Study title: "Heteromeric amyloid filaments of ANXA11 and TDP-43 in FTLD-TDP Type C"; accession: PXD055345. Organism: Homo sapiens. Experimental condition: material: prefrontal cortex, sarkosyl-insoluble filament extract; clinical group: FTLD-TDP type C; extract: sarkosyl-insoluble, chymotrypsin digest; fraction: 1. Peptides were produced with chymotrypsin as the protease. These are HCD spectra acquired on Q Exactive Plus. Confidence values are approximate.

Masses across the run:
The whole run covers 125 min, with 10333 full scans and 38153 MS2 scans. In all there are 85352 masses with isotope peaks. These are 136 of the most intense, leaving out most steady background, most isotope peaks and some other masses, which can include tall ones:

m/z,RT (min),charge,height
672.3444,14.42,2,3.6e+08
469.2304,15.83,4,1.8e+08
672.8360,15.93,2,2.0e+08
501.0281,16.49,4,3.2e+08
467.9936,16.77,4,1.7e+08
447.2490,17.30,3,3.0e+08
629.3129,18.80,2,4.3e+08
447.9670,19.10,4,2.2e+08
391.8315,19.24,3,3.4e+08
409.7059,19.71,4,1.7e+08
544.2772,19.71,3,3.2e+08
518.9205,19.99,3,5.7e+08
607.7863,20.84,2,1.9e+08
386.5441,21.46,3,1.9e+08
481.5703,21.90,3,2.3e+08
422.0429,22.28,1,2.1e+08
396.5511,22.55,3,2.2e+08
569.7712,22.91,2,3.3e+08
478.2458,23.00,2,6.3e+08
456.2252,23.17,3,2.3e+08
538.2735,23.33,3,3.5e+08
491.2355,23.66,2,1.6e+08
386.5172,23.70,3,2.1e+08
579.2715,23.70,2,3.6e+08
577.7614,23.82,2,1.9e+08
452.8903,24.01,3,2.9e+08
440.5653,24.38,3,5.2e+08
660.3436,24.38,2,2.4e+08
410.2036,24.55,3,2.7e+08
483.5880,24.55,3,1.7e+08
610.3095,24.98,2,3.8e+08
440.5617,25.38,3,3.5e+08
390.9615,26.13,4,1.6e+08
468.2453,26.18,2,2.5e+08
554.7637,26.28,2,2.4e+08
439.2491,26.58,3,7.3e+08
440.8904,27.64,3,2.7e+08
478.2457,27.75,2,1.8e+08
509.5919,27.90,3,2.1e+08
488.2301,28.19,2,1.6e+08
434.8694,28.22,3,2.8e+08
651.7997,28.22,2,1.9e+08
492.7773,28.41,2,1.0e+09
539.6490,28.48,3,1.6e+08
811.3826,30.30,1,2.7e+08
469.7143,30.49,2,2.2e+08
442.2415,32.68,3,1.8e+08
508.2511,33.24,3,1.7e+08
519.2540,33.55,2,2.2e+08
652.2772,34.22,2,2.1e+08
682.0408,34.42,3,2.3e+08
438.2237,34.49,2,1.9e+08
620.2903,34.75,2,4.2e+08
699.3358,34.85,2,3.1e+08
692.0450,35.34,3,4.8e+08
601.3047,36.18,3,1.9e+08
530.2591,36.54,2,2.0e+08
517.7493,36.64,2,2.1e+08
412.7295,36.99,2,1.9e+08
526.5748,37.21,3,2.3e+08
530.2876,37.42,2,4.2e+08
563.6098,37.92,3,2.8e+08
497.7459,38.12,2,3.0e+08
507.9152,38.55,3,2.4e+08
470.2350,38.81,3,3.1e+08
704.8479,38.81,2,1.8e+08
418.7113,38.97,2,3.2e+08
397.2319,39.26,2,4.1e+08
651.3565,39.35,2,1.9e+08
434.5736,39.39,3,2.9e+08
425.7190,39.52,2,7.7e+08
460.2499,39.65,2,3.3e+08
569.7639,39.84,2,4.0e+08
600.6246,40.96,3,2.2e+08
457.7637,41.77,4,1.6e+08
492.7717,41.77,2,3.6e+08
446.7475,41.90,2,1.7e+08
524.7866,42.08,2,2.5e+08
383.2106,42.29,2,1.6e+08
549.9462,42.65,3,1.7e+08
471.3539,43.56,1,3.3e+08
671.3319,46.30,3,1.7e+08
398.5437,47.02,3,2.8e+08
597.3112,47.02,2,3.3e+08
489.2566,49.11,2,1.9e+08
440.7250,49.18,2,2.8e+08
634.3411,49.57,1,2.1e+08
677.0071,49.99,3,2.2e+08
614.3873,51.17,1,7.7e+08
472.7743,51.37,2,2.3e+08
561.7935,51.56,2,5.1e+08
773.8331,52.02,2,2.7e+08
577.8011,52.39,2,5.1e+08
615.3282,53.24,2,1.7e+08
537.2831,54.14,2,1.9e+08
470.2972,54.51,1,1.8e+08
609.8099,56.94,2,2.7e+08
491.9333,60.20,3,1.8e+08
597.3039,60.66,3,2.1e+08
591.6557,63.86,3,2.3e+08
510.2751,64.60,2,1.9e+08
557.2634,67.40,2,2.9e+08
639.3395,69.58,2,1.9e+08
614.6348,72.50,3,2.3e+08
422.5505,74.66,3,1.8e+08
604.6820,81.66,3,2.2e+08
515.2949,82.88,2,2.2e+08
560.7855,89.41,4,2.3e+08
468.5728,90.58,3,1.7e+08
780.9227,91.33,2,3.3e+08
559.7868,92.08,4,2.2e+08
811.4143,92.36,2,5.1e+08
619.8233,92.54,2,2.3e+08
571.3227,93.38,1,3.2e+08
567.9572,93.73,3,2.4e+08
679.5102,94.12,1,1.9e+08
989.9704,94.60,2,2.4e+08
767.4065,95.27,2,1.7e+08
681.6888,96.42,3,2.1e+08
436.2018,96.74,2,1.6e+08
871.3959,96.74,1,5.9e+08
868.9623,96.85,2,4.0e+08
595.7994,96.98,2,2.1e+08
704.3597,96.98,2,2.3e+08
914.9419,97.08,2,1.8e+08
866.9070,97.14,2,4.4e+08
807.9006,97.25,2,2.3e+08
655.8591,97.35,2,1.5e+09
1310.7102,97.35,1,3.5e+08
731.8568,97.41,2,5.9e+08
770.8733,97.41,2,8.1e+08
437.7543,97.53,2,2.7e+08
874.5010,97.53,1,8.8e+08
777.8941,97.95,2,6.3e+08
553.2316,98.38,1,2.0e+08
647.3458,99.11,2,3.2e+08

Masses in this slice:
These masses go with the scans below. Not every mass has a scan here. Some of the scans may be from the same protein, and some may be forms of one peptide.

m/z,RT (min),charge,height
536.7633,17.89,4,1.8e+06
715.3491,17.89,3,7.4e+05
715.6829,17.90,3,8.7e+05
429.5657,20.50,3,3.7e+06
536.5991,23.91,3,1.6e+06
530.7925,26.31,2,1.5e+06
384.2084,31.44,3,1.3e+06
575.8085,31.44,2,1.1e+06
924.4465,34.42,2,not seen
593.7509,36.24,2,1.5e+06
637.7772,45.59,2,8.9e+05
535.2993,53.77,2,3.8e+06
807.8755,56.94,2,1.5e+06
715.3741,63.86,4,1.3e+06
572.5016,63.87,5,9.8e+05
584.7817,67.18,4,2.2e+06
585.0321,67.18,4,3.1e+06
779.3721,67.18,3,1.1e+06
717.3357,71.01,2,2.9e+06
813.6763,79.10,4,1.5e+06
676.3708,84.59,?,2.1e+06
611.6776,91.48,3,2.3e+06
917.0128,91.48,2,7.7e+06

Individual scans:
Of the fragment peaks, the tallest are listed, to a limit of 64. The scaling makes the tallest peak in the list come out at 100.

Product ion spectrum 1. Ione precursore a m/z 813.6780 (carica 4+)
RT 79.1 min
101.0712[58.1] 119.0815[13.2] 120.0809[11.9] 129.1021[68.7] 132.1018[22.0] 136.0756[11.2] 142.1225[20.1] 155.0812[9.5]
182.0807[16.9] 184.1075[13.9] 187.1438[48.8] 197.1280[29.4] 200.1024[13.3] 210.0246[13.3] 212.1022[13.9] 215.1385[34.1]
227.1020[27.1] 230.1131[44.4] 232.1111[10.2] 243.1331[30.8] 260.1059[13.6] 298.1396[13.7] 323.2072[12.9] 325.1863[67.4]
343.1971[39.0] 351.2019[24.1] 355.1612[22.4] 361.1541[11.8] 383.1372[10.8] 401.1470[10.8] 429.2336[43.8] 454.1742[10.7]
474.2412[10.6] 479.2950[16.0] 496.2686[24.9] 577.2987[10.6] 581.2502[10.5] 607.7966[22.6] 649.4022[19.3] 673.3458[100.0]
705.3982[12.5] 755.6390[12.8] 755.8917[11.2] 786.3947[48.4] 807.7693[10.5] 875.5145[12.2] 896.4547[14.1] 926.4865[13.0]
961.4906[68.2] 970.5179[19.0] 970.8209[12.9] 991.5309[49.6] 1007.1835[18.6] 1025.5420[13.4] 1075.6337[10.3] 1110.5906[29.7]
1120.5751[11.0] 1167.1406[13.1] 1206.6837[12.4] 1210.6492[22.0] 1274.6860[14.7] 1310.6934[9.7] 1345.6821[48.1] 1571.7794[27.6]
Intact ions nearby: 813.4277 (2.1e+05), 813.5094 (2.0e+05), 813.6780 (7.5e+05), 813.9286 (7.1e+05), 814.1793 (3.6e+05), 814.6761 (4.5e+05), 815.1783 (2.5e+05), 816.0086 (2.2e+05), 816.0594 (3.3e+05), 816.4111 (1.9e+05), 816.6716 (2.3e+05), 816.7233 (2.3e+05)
Possible peptides: {"ITQMGTAQSIGLKPGPVPEPGAEPHRATPAEL via the M+1 peak": 0.90}
Protein: Protein bassoon (BSN, Q9UPA5)
Peak annotations: y13^2 673.3458; y19^2 961.4906; b3-H2O 325.1863; immonium Q 101.0712; y9 991.5309; a2 187.1438; y15^2 786.3947; y13 1345.6821; int(TQ) 230.1131; y4 429.2336; b3 343.1971; b2 215.1385; y2-H2O 243.1331; y22^2 1110.5906; b2-H2O 197.1280; y15 1571.7794; int(PE) 227.1020; y9^2 496.2686; int(PGPV) 351.2019; int(EPGA) 355.1612; y1 132.1018; y24^2 1210.6492; y25^2 1274.6860; int(TQ-H2O) 212.1022; int(AEP) 298.1396; int(QM) 260.1059; y20^2 1025.5420; int(AQ) 200.1024; y23^2 1167.1406; y28^3 926.4865; int(TQM) 361.1541; y10 1120.5751; int(PGPVPE) 577.2987; b4 474.2412; int(QM-CO) 232.1111; int(PG) 155.0812

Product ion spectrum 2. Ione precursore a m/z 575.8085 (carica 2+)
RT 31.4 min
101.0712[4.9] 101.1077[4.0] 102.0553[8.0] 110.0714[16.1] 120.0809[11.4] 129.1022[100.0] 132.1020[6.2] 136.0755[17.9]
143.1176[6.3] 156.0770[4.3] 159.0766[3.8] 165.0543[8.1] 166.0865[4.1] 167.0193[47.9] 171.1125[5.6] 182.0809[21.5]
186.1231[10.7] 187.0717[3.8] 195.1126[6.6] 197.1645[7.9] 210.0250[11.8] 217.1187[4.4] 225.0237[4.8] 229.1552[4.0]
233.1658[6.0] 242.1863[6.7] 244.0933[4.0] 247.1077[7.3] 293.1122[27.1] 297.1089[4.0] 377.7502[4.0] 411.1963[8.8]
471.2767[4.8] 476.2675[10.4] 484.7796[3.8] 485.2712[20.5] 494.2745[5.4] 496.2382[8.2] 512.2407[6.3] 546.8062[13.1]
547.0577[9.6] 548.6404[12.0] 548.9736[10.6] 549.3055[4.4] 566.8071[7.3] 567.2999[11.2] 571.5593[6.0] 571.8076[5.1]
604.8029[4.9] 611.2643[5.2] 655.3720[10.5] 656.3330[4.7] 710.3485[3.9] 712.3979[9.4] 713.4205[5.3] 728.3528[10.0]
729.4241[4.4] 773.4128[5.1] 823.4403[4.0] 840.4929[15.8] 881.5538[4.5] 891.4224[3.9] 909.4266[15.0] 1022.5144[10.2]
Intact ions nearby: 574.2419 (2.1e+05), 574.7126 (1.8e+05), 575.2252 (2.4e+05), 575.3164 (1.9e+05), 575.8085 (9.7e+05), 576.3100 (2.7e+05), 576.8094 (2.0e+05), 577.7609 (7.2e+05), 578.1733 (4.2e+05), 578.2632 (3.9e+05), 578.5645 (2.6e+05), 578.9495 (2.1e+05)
Possible peptides: {"KLGLQDGKEY": 0.99}
Protein: Spectrin beta chain, non-erythrocytic 2 (SPTBN2, O15020)
Peak annotations: y2-H2O 293.1122; y1 182.0809; b9^2 485.2712; immonium Y 136.0755; b8 840.4929; y8 909.4266; p-NH3^2 567.2999; b6 655.3720; b9-H2O^2 476.2675; y9 1022.5144; b7 712.3979; y4 496.2382; immonium E 102.0553; p-H2O^2 566.8071; b2 242.1863; y5 611.2643; immonium Q 101.0712; a1 101.1077; y8-H2O 891.4224

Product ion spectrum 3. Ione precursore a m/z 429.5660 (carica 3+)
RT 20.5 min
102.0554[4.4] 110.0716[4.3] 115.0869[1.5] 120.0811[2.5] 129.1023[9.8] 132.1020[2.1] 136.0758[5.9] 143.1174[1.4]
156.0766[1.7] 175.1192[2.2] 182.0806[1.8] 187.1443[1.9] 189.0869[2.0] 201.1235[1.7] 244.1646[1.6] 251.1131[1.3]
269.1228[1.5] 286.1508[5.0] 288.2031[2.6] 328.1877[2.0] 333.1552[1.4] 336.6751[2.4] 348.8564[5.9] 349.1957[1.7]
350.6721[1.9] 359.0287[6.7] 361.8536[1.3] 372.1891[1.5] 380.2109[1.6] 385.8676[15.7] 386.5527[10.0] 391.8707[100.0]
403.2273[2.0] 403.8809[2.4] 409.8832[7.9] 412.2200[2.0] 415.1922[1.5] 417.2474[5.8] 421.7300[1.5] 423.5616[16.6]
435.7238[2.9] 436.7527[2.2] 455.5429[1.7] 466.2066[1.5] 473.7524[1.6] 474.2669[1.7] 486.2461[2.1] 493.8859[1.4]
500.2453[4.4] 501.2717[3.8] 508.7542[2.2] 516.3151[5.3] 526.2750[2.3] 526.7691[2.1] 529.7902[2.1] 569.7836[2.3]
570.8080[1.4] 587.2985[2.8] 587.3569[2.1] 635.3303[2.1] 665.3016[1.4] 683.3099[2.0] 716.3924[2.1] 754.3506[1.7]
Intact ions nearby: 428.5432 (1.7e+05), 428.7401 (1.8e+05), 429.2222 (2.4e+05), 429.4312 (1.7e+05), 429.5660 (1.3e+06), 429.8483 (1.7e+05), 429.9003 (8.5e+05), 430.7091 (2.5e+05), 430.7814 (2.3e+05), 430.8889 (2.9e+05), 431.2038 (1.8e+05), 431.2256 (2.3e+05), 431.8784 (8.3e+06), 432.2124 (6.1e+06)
Possible peptides: {"EREREAVERL": 0.99}
Protein: Protein bassoon (BSN, Q9UPA5)
Peak annotations: p-H2O^3 423.5616; y9^3 386.5527; y3 417.2474; y4 516.3151; b2 286.1508; a1 102.0554; b8^2 500.2453; y8^2 501.2717; b7^2 435.7238; y2 288.2031; b9-NH3^2 569.7836; y7^2 436.7527; y6 716.3924; y1 132.1020; y5 587.3569; b5-NH3 683.3099; b5^2 350.6721; b6-NH3 754.3506; b2-NH3 269.1228; b3 415.1922; y9-NH3^2 570.8080

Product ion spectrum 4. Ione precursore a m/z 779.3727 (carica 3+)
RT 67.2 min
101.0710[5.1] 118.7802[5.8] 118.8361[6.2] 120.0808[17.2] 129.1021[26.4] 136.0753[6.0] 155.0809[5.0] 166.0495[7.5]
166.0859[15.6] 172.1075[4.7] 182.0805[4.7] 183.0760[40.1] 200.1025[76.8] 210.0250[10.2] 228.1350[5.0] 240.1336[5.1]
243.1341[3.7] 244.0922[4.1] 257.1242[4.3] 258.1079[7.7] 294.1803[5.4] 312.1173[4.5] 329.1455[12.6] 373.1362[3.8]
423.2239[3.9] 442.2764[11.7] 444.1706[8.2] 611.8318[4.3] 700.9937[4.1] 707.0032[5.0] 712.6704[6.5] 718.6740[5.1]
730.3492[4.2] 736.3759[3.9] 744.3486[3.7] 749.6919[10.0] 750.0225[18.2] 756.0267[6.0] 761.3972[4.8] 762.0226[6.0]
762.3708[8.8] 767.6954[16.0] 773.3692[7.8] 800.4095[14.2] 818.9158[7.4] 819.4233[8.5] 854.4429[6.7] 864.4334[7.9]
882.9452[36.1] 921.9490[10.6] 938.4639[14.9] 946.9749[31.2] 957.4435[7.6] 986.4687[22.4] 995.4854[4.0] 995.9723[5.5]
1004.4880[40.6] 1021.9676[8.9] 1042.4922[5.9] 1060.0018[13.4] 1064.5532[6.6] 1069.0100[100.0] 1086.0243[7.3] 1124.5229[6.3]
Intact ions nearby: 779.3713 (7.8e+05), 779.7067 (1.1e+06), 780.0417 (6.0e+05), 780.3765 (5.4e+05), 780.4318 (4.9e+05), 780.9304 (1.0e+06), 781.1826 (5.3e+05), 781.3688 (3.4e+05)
Possible peptides: {"AQEDQGAGEVERTSRAVEEKF": 0.99}
Protein: Spectrin beta chain, non-erythrocytic 2 (SPTBN2, O15020)
Peak annotations: y19^2 1069.0100; b2 200.1025; y18^2 1004.4880; b2-NH3 183.0760; y16^2 882.9452; y17^2 946.9749; immonium F 120.0808; y1 166.0859; y17-NH3^2 938.4639; y19-H2O^2 1060.0018; b3 329.1455; b19^2 1021.9676; y14^2 iso1 819.4233; b4 444.1706; p-H2O^3 773.3692; int(QE) 258.1079; b18^2 957.4435; y14^2 818.9158; b20^2 1086.0243; y15^2 854.4429; y20-NH3^2 1124.5229; y18-NH3^2 995.9723; y2 294.1803; immonium Q 101.0710; a2 172.1075; b3-NH3 312.1173; y10^2 611.8318; int(QGA) 257.1242; int(DQ) 244.0922; y18-H2O^2 995.4854; y3 423.2239; int(QED) 373.1362

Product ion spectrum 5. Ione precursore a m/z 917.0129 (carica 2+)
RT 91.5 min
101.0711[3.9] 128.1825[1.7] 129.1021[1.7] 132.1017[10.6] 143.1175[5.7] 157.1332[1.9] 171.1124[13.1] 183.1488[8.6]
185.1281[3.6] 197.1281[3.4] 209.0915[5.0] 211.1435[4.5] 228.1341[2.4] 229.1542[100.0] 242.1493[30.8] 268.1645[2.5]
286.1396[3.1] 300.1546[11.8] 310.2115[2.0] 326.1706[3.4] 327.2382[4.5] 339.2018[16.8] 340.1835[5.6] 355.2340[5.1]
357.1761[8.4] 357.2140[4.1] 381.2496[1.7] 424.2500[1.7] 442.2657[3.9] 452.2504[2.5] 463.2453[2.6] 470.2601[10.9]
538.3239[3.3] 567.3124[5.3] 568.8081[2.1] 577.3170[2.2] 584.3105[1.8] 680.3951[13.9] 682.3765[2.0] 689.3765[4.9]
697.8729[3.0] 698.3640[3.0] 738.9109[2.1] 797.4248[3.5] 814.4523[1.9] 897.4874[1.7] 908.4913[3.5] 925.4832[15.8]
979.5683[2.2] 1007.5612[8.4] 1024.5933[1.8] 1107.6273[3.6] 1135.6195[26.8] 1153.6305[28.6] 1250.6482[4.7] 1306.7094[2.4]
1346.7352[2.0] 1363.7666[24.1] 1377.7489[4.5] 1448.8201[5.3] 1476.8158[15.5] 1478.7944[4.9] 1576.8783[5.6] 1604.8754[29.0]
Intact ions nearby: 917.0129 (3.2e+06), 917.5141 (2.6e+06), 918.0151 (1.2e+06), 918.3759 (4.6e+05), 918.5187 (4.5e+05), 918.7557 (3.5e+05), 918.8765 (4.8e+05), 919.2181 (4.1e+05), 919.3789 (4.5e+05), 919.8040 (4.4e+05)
Possible peptides: {"GLALDPIPGRQSTAVQPL": 0.99}
Protein: Protein bassoon (BSN, Q9UPA5)
Peak annotations: y2 229.1542; b3 242.1493; b16 1604.8754; y11 1153.6305; y11-H2O 1135.6195; y13 1363.7666; y3-H2O 339.2018; b15 1476.8158; b7 680.3951; b2 171.1124; int(ALD) 300.1546; b5 470.2601; y1 132.1017; a2 143.1175; a16 1576.8783; y3-NH3 340.1835; b6 567.3124; a15 1448.8201; b4 355.2340; b14^2 689.3765; y14 1478.7944; a4 327.2382; b14 1377.7489; y2-H2O 211.1435; y3 357.2140; immonium Q 101.0711; a5 442.2657; int(LA) 185.1281; int(LDP) 326.1706; y7-NH3 698.3640; int(IPG) 268.1645; b5-H2O 452.2504; int(VQ) 228.1341; b13 1306.7094; y11^2 577.3170; y11-NH3^2 568.8081; b15^2 738.9109; y13-NH3 1346.7352; int(LA-CO) 157.1332

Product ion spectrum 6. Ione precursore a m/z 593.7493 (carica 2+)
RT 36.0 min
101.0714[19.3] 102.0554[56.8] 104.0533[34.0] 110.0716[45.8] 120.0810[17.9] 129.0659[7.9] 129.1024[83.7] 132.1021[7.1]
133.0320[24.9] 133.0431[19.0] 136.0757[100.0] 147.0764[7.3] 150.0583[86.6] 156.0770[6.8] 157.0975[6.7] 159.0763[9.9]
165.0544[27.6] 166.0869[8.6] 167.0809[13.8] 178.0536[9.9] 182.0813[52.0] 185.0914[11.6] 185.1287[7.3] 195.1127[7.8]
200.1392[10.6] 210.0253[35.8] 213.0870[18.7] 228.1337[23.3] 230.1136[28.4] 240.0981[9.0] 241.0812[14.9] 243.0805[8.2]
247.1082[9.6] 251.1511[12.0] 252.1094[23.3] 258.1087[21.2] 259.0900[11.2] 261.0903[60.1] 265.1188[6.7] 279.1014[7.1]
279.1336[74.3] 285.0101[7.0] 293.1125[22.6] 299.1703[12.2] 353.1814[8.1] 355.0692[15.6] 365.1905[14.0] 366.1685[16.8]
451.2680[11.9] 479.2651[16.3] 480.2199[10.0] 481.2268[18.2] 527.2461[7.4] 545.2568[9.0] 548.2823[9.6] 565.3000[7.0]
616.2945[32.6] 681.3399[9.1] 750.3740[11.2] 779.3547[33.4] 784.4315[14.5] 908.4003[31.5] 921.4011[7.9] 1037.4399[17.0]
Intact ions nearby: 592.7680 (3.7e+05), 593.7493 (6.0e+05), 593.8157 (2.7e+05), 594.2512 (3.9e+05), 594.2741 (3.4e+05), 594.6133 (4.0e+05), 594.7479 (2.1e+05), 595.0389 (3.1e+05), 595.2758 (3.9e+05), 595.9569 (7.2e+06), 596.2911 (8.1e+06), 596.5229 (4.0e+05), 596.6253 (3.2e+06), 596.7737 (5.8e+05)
Possible peptides: {"KSAEEAYEEM": 0.99}
Protein: Protein bassoon (BSN, Q9UPA5)
Peak annotations: immonium Y 136.0757; y1 150.0583; y2-H2O 261.0903; immonium E 102.0554; immonium M 104.0533; b7 779.3547; b6 616.2945; b8 908.4003; b9 1037.4399; b5 545.2568; b5-H2O 527.2461; y2 279.1014

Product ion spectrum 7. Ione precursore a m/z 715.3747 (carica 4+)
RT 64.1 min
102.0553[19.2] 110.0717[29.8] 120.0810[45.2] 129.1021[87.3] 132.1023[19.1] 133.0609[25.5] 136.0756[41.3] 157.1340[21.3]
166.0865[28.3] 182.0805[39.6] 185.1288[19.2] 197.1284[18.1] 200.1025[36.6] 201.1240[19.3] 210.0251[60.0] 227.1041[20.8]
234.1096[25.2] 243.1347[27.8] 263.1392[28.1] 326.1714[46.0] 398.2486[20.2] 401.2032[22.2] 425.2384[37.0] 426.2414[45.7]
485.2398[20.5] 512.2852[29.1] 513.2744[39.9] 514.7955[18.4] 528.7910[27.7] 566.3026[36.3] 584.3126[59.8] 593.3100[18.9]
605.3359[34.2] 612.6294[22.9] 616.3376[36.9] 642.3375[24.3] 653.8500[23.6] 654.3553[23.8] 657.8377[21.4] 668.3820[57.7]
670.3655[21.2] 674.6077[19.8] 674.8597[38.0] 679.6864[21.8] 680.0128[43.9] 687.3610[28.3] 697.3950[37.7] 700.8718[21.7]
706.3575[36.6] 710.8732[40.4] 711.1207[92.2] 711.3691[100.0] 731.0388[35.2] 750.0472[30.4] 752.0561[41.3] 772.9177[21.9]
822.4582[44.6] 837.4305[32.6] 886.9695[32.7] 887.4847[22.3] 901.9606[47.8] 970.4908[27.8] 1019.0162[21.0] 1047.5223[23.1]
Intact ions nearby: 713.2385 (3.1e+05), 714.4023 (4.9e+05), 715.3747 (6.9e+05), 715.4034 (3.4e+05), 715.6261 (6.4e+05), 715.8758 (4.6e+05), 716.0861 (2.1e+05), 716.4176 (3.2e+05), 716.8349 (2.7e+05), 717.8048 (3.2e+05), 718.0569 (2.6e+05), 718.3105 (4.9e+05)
Possible peptides: {"RAQGVVGPGPHEEQRPYPQGLPGRLY": 0.90}
Protein: Protein bassoon (BSN, Q9UPA5)
Peak annotations: p-NH3^4 iso1 711.3691; p-NH3^4 711.1207; b12-H2O^2 584.3126; b7 668.3820; y15^2 901.9606; b9 822.4582; immonium Y 136.0756; b21^3 752.0561; p-H2O^4 710.8732; y1 182.0805; y19^3 731.0388; y5 605.3359; y14^2 837.4305; y20^3 750.0472; immonium H 110.0717; b5 512.2852; y16^2 970.4908; b11^2 528.7910; y18^2 1047.5223; y13^2 772.9177; y17^3 679.6864; b13^2 657.8377; y17^2 1019.0162; immonium E 102.0553; b12^2 593.3100

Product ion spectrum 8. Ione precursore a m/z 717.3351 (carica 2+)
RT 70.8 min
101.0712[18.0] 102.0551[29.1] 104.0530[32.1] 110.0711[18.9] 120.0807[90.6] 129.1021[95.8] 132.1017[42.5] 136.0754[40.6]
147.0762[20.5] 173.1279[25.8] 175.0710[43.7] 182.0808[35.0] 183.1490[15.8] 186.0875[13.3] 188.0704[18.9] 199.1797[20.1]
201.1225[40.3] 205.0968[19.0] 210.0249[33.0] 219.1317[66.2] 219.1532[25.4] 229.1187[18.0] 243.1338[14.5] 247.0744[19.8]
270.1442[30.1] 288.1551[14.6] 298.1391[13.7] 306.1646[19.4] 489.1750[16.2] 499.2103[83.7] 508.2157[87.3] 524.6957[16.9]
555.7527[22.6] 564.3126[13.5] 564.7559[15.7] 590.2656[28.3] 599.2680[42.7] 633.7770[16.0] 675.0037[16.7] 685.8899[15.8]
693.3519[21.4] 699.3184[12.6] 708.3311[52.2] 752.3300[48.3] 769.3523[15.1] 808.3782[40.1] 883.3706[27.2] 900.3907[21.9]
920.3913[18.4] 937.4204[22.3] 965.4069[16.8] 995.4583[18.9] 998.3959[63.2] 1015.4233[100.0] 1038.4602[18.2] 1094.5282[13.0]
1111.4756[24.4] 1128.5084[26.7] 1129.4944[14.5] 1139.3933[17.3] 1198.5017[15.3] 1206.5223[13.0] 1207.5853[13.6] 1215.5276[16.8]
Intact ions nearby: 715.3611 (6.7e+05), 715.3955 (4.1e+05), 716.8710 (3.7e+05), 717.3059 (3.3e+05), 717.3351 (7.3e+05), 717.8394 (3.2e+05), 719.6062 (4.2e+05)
Possible peptides: {"QGPGRDSAMDLSSL": 0.99}
Protein: Protein bassoon (BSN, Q9UPA5)
Peak annotations: b10 1015.4233; b10^2 508.2157; b10-H2O^2 499.2103; y2 219.1317; b10-NH3 998.3959; p-H2O^2 708.3311; b8-NH3 752.3300; int(SS) 175.0710; b12-H2O^2 599.2680; y1 132.1017; y2-H2O 201.1225; immonium M 104.0530; b9-NH3 883.3706; b11 1128.5084; b11-NH3 1111.4756; b11-H2O^2 555.7527; b9 900.3907; int(SS-CO) 147.0762; int(MD) 247.0744; y3 306.1646; y9-H2O 920.3913; int(DL) 229.1187; a1 101.0712; b12 1215.5276; b11^2 564.7559; b12-NH3 1198.5017; b8 769.3523; y3-H2O 288.1551; b2 186.0875; y10 1094.5282

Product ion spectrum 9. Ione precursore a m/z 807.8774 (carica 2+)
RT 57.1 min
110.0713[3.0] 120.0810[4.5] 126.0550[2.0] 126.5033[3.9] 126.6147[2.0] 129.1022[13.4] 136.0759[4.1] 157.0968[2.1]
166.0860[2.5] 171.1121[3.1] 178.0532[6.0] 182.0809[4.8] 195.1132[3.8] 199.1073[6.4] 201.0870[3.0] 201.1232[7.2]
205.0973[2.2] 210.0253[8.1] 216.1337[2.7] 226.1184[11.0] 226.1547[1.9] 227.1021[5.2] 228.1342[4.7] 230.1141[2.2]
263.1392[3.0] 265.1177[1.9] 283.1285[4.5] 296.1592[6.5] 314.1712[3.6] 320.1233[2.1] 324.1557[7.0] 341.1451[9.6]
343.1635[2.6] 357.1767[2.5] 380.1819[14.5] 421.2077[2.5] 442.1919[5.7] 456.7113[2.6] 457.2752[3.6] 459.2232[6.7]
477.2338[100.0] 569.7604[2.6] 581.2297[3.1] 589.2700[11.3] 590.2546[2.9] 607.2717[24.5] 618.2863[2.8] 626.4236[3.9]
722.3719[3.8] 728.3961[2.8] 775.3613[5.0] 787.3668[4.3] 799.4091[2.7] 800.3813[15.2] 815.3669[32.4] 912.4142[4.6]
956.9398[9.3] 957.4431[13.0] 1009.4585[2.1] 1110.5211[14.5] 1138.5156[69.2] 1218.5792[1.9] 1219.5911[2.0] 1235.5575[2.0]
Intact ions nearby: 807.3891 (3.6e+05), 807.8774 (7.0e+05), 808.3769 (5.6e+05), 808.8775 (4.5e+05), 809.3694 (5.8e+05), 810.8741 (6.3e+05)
Possible peptides: {"YGPRDPEPPEPPTY": 0.99}
Protein: Protein bassoon (BSN, Q9UPA5)
Peak annotations: y4 477.2338; b10 1138.5156; b7 815.3669; y7 800.3813; a10 1110.5211; y3 380.1819; b5 589.2700; int(PEP) 324.1557; y4-H2O 459.2232; int(PPT) 296.1592; int(PT) 199.1073; int(PE) 227.1021; y1 182.0809; b8 912.4142; y2 283.1285; a7 787.3668; immonium Y 136.0759; int(PP) 195.1132; int(PT-CO) 171.1121; b11^2 618.2863; b8^2 456.7113; b10^2 569.7604; int(PEPP) 421.2077; b11 1235.5575; y2-H2O 265.1177

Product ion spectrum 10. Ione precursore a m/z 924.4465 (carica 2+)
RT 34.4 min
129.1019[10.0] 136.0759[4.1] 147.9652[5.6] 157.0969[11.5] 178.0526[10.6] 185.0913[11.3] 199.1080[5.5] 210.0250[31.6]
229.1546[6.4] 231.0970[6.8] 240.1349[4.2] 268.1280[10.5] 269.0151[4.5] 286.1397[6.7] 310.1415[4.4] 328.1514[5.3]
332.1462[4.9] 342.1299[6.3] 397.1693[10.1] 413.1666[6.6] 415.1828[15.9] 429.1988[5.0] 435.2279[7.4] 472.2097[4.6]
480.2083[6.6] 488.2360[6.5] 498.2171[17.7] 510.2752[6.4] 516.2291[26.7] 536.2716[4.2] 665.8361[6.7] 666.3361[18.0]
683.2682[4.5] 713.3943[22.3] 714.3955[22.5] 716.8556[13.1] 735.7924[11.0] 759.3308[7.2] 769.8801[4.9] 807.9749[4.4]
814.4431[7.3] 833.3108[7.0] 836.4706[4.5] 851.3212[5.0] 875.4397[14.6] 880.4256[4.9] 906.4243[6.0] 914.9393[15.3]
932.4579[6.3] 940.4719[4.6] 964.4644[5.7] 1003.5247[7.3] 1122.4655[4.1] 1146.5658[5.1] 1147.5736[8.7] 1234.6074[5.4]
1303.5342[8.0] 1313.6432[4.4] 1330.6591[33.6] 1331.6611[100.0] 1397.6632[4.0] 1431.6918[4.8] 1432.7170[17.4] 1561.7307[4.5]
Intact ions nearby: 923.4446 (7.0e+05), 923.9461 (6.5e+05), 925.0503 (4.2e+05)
Possible peptides: {"SPTETPSGSSTTPSSGRPL via the M+2 peak": 0.90}
Protein: Protein bassoon (BSN, Q9UPA5)
Peak annotations: y14 iso1 1331.6611; y14 1330.6591; b5 516.2291; y7 iso1 714.3955; y7 713.3943; y14^2 iso1 666.3361; b5-H2O 498.2171; b4 415.1828; p-NH3^2 914.9393; a2 157.0969; b2 185.0913; b3-H2O 268.1280; b4-H2O 397.1693; y12 iso1 1147.5736; y8 814.4431; y14^2 665.8361; b3 286.1397; a5 488.2360; y2 229.1546; int(PTE) 328.1514; y12 1146.5658; int(PTET) 429.1988; int(TET) 332.1462; y15 1431.6918; int(PTE-H2O) 310.1415; y14-NH3 1313.6432; y11-H2O^2 536.2716

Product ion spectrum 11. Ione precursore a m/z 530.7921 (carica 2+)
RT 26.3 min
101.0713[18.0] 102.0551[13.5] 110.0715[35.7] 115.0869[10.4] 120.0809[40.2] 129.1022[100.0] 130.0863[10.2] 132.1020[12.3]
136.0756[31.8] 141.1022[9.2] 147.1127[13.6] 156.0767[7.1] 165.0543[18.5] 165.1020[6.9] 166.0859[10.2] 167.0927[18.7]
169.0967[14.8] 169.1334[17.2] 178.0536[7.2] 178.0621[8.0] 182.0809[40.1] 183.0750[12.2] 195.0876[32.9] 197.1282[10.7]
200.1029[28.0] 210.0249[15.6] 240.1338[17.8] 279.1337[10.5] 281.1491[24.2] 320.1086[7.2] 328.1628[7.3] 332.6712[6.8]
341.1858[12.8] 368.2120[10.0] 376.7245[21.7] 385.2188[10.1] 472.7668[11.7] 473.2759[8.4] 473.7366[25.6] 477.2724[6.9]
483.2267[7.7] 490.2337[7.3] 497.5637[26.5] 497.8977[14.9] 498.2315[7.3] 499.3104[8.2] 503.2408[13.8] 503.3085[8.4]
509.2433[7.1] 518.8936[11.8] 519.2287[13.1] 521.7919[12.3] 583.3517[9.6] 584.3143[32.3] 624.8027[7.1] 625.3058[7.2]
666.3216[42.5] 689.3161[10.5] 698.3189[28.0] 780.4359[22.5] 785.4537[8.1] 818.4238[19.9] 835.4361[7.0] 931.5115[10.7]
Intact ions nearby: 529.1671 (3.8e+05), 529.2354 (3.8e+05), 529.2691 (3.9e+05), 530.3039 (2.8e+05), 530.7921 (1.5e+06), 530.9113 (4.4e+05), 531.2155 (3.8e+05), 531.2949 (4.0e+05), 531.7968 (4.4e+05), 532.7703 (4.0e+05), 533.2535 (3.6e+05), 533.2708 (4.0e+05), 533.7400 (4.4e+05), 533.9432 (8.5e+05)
Possible peptides: {"AQQKQPVVY": 0.99}
Protein: Protein bassoon (BSN, Q9UPA5)
Peak annotations: y1 182.0809; b5 584.3143; immonium Y 136.0756; b2 200.1029; y2 281.1491; b7 780.4359; immonium Q 101.0713; b6^2 341.1858; p-H2O^2 521.7919; b2-NH3 183.0750; int(QQK) 385.2188; b3 328.1628; y4 477.2724; b6-NH3^2 332.6712

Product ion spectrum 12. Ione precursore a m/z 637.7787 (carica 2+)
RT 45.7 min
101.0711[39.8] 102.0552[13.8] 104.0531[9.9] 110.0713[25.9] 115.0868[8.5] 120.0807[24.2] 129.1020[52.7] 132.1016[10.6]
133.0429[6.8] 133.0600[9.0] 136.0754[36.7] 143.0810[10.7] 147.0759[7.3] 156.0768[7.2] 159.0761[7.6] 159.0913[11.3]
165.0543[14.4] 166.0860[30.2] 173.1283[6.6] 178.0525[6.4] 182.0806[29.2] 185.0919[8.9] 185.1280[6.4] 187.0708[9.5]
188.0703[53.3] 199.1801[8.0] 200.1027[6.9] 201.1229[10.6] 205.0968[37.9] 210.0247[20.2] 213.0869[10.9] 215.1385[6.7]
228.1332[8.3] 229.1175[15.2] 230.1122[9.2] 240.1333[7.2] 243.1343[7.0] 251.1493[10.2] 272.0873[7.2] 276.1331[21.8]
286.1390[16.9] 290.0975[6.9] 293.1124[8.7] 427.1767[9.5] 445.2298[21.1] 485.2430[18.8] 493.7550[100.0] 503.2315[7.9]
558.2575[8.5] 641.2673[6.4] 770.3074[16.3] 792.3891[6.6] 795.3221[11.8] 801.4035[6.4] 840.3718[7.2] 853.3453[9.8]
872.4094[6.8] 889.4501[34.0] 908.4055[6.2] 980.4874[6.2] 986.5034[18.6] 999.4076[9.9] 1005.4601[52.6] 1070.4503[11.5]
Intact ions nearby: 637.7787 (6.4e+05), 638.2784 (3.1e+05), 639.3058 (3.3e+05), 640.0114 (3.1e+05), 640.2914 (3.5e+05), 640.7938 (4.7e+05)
Possible peptides: {"HLEC[Carbamidomethyl]TETQAW": 0.99}
Protein: Spectrin beta chain, non-erythrocytic 2 (SPTBN2, O15020)
Peak annotations: immonium Q 101.0711; y1 205.0968; immonium H 110.0713; y2 276.1331; b6 770.3074; immonium E 102.0552; b9 1070.4503; immonium W 159.0913; b2 251.1493; b8 999.4076; b7-H2O 853.3453; b7-H2O^2 427.1767; immonium C(cam) 133.0429; b5 641.2673

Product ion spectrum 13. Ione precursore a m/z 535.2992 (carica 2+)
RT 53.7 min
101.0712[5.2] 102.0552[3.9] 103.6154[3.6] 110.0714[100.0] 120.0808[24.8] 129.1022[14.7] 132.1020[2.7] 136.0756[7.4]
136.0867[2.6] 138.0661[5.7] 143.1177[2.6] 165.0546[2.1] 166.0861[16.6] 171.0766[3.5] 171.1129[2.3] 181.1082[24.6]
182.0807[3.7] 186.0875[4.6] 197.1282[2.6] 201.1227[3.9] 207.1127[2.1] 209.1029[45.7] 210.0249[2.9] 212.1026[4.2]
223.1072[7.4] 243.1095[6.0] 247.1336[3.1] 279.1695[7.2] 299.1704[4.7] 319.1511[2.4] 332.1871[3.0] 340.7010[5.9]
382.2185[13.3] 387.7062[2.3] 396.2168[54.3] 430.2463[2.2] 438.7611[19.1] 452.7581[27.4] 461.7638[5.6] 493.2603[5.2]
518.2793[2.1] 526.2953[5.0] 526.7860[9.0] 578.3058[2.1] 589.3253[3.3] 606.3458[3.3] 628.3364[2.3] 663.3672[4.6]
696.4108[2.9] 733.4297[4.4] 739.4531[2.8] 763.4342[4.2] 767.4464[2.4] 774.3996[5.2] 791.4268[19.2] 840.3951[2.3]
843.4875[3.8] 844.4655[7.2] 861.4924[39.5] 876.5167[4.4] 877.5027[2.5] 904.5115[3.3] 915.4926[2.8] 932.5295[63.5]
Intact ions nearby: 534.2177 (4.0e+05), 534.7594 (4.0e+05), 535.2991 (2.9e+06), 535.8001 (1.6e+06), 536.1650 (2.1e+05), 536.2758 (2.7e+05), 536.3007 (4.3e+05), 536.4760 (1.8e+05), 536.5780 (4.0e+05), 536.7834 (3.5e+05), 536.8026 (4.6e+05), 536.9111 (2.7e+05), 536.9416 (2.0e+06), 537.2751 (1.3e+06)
Possible peptides: {"HAQRIGQLF": 0.99}
Protein: Protein bassoon (BSN, Q9UPA5)
Peak annotations: immonium H 110.0714; y8 932.5295; b7^2 396.2168; b2 209.1029; y7 861.4924; b8^2 452.7581; immonium F 120.0808; a2 181.1082; b7 791.4268; y1 166.0861; p-NH3^2 526.7860; y2 279.1695; y7-NH3 844.4655; b4 493.2603; immonium Q 101.0712; b7-NH3 774.3996; p-H2O^2 526.2953; int(IGQ) 299.1704; int(GQ) 186.0875; b6 663.3672; a8 876.5167; y6 733.4297; a7 763.4342; b5-NH3 589.3253; b8 904.5115; b5 606.3458; b4^2 247.1336; b6^2 332.1871; int(IG-CO) 143.1177; b3-H2O 319.1511; int(IG) 171.1129; b7-NH3^2 387.7062

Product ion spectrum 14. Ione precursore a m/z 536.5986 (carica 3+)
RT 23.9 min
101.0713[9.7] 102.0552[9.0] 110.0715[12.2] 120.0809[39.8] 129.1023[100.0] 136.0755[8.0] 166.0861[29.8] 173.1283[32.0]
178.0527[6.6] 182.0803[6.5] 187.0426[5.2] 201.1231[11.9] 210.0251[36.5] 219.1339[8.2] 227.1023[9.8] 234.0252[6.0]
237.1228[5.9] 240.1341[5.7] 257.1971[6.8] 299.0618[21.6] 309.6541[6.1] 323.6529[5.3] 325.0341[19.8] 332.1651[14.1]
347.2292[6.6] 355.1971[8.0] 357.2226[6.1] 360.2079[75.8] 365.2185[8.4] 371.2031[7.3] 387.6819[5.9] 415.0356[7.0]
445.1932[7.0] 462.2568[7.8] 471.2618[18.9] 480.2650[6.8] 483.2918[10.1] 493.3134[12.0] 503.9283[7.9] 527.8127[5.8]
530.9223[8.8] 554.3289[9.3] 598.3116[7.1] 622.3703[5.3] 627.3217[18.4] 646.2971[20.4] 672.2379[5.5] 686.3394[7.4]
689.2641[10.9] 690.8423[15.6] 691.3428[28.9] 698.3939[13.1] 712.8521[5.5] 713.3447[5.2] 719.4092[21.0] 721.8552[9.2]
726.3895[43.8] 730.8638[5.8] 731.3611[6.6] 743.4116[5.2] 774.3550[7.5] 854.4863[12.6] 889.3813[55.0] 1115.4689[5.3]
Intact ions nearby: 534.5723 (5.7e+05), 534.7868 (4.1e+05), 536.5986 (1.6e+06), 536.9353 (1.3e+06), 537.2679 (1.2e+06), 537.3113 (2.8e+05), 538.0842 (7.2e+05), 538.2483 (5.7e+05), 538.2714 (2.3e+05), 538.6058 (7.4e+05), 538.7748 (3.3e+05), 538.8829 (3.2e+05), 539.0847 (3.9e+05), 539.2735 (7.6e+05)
Possible peptides: {"SLRC[Carbamidomethyl]EQDPEKKAF": 0.99}
Protein: Exocyst complex component 8 (EXOC8, Q8IYI6)
Peak annotations: y6^2 360.2079; b7 889.3813; immonium F 120.0809; a2 173.1283; y1 166.0861; y6 719.4092; b5 646.2971; y4 493.3134; b2 201.1231; int(PEKK) 483.2918; int(PE) 227.1023; immonium Q 101.0713; int(PEKKA) 554.3289; b12^2 721.8552; immonium E 102.0552; p-NH3^3 530.9223; y3 365.2185; int(PEK) 355.1971; b6 774.3550; b11^2 686.3394; b7^2 445.1932; int(KK) 257.1971; b3 357.2226; b6^2 387.6819; y2 237.1228; b12-H2O^2 712.8521; b5^2 323.6529; b9 1115.4689; b12-NH3^2 713.3447

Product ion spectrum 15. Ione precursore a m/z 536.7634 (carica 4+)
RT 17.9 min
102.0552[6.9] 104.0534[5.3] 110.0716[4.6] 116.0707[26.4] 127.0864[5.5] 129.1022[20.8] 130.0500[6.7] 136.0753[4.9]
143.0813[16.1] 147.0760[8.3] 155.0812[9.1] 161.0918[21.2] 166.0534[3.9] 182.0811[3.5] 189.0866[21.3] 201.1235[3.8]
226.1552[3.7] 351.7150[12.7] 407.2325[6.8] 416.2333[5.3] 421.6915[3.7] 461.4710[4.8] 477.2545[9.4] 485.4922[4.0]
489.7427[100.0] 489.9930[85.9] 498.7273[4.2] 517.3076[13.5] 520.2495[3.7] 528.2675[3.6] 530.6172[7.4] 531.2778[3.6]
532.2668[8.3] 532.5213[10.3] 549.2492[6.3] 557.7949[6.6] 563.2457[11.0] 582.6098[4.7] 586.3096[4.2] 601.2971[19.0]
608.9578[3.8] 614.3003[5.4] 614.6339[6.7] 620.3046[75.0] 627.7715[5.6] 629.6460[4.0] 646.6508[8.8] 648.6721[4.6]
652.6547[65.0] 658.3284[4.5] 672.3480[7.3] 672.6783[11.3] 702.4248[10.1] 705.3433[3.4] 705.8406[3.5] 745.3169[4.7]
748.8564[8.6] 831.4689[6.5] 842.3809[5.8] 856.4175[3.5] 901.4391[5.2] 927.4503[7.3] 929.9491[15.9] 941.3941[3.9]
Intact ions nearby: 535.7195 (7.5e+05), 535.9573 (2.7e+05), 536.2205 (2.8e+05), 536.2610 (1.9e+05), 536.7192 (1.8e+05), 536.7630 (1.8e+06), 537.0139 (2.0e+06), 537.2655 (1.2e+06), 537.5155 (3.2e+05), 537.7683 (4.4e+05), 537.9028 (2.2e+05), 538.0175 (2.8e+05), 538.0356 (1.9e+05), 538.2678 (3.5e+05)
Possible peptides: {"STPGGASRDGSGPGEEGKQRTL": 0.90}
Protein: Exocyst complex component 8 (EXOC8, Q8IYI6)
Peak annotations: y20^4 489.7427; y20^4 iso1 489.9930; y19^3 620.3046; y20^3 652.6547; b2 189.0866; a2 161.0918; y18^3 601.2971; y19^2 929.9491; y4 517.3076; y6^2 351.7150; p-H2O^4 iso1 532.5213; y6 702.4248; p-H2O^4 532.2668; immonium E 102.0552; y7-H2O^2 407.2325; y10^2 557.7949; y7 831.4689; y7^2 416.2333; y18^2 901.4391; y13^2 658.3284; y11^2 586.3096

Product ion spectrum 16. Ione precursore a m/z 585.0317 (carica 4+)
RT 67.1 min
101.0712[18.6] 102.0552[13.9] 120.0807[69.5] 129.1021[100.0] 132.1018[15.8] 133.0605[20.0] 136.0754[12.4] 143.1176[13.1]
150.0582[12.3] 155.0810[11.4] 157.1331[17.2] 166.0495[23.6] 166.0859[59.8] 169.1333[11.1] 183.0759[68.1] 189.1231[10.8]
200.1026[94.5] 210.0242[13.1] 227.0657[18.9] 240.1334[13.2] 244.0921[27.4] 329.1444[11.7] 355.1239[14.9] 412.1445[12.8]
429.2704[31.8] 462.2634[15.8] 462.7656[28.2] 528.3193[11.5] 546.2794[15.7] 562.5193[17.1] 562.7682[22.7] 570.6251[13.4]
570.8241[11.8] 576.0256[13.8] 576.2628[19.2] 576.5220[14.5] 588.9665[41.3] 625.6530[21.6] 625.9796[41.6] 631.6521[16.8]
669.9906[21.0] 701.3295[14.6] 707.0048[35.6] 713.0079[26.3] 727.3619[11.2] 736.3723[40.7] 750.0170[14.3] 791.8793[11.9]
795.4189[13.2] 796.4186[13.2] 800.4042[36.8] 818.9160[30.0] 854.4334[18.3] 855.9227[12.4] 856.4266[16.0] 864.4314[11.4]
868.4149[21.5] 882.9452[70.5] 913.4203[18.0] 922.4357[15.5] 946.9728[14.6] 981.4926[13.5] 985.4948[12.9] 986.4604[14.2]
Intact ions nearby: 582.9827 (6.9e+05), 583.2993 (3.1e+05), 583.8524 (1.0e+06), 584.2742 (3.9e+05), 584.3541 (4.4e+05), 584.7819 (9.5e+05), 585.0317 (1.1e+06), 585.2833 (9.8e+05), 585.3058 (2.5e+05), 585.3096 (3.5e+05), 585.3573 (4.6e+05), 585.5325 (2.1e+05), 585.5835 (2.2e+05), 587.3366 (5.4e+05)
Possible peptides: {"AQEDQGAGEVERTSRAVEEKF via the M+1 peak": 0.90}
Protein: Spectrin beta chain, non-erythrocytic 2 (SPTBN2, O15020)
Peak annotations: b2 200.1026; y16^2 882.9452; immonium F 120.0807; b2-NH3 183.0759; y1 166.0859; y16^3 588.9665; y14^2 818.9160; y19^3 713.0079; y18^3 669.9906; immonium Q 101.0712; y15^2 854.4334; y17^3 631.6521; y14^3 546.2794; y17^2 946.9728; immonium E 102.0552; b3 329.1444

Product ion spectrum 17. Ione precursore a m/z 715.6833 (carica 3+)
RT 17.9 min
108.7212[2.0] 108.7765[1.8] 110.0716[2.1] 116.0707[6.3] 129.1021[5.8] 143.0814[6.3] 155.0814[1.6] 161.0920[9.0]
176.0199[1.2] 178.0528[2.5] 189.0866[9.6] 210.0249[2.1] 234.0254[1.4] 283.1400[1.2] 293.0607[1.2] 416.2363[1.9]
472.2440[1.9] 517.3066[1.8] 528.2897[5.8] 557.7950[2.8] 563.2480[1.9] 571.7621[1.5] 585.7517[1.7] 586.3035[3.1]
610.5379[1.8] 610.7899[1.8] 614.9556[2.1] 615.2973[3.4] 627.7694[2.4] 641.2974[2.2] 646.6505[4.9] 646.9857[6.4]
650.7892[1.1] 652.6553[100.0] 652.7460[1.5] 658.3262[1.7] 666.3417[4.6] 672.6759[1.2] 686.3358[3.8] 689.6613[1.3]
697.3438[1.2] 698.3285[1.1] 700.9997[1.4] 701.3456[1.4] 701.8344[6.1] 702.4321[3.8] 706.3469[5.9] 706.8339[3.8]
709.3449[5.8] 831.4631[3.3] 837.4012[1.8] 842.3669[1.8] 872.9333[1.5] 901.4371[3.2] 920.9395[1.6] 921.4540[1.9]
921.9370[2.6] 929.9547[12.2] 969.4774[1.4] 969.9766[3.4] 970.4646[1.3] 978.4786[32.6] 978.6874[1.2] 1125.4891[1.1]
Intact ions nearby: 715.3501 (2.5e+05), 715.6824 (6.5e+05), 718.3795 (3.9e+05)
Possible peptides: {"STPGGASRDGSGPGEEGKQRTL via the M+1 peak": 0.99}
Protein: Exocyst complex component 8 (EXOC8, Q8IYI6)
Peak annotations: y20^3 652.6553; y20^2 978.4786; y19^2 929.9547; b2 189.0866; a2 161.0920; p-H2O^3 709.3449; y6 702.4321; y21^3 686.3358; y14-H2O^2 706.8339; y20-NH3^2 969.9766; y7 831.4631; y18^2 901.4371; y11^2 586.3035; y10^2 557.7950; y8-NH3^2 472.2440; y7^2 416.2363; y16^2 837.4012; y4 517.3066; y13^2 658.3262; y19-H2O^2 920.9395; y17^2 872.9333; y20-H2O^2 969.4774; int(PGGA) 283.1400

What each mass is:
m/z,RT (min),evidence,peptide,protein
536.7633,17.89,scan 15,STPGGASRDGSGPGEEGKQRTL,EXOC8
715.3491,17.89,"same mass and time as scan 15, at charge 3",STPGGASRDGSGPGEEGKQRTL,EXOC8
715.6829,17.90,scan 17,STPGGASRDGSGPGEEGKQRTL via the M+1 peak,EXOC8
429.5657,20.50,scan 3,EREREAVERL,BSN
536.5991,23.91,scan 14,SLRC[Carbamidomethyl]EQDPEKKAF,EXOC8
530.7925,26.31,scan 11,AQQKQPVVY,BSN
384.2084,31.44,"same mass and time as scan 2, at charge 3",KLGLQDGKEY,SPTBN2
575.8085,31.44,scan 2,KLGLQDGKEY,SPTBN2
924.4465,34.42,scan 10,SPTETPSGSSTTPSSGRPL via the M+2 peak,BSN
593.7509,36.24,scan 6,KSAEEAYEEM,BSN
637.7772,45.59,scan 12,HLEC[Carbamidomethyl]TETQAW,SPTBN2
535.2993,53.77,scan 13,HAQRIGQLF,BSN
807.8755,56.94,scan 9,YGPRDPEPPEPPTY,BSN
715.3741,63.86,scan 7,RAQGVVGPGPHEEQRPYPQGLPGRLY,BSN
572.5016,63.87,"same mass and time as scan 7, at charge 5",RAQGVVGPGPHEEQRPYPQGLPGRLY,BSN
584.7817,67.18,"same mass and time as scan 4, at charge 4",AQEDQGAGEVERTSRAVEEKF,SPTBN2
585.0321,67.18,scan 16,AQEDQGAGEVERTSRAVEEKF via the M+1 peak,SPTBN2
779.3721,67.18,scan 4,AQEDQGAGEVERTSRAVEEKF,SPTBN2
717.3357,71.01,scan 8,QGPGRDSAMDLSSL,BSN
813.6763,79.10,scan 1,ITQMGTAQSIGLKPGPVPEPGAEPHRATPAEL via the M+1 peak,BSN
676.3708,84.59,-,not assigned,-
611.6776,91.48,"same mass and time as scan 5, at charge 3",GLALDPIPGRQSTAVQPL,BSN
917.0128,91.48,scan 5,GLALDPIPGRQSTAVQPL,BSN

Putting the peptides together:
- Scans 1, 3, 5, 6, 7, 8, 9, 10, 11 and 13: 10 peptides of Protein bassoon (BSN, Q9UPA5). These scans cover residues 1163-1191, 1697-1714, 1743-1751, 1818-1849, 1942-1981, 1997-2019 and 3467-3476 of its 3926 residues.
- Scans 2, 4, 12 and 16: 3 peptides of Spectrin beta chain, non-erythrocytic 2 (SPTBN2, O15020). These scans cover residues 964-973, 1450-1470 and 2297-2306 of its 2390 residues.
- Scans 14, 15 and 17: 2 peptides of Exocyst complex component 8 (EXOC8, Q8IYI6). These scans cover residues 141-162 and 661-673 of its 725 residues.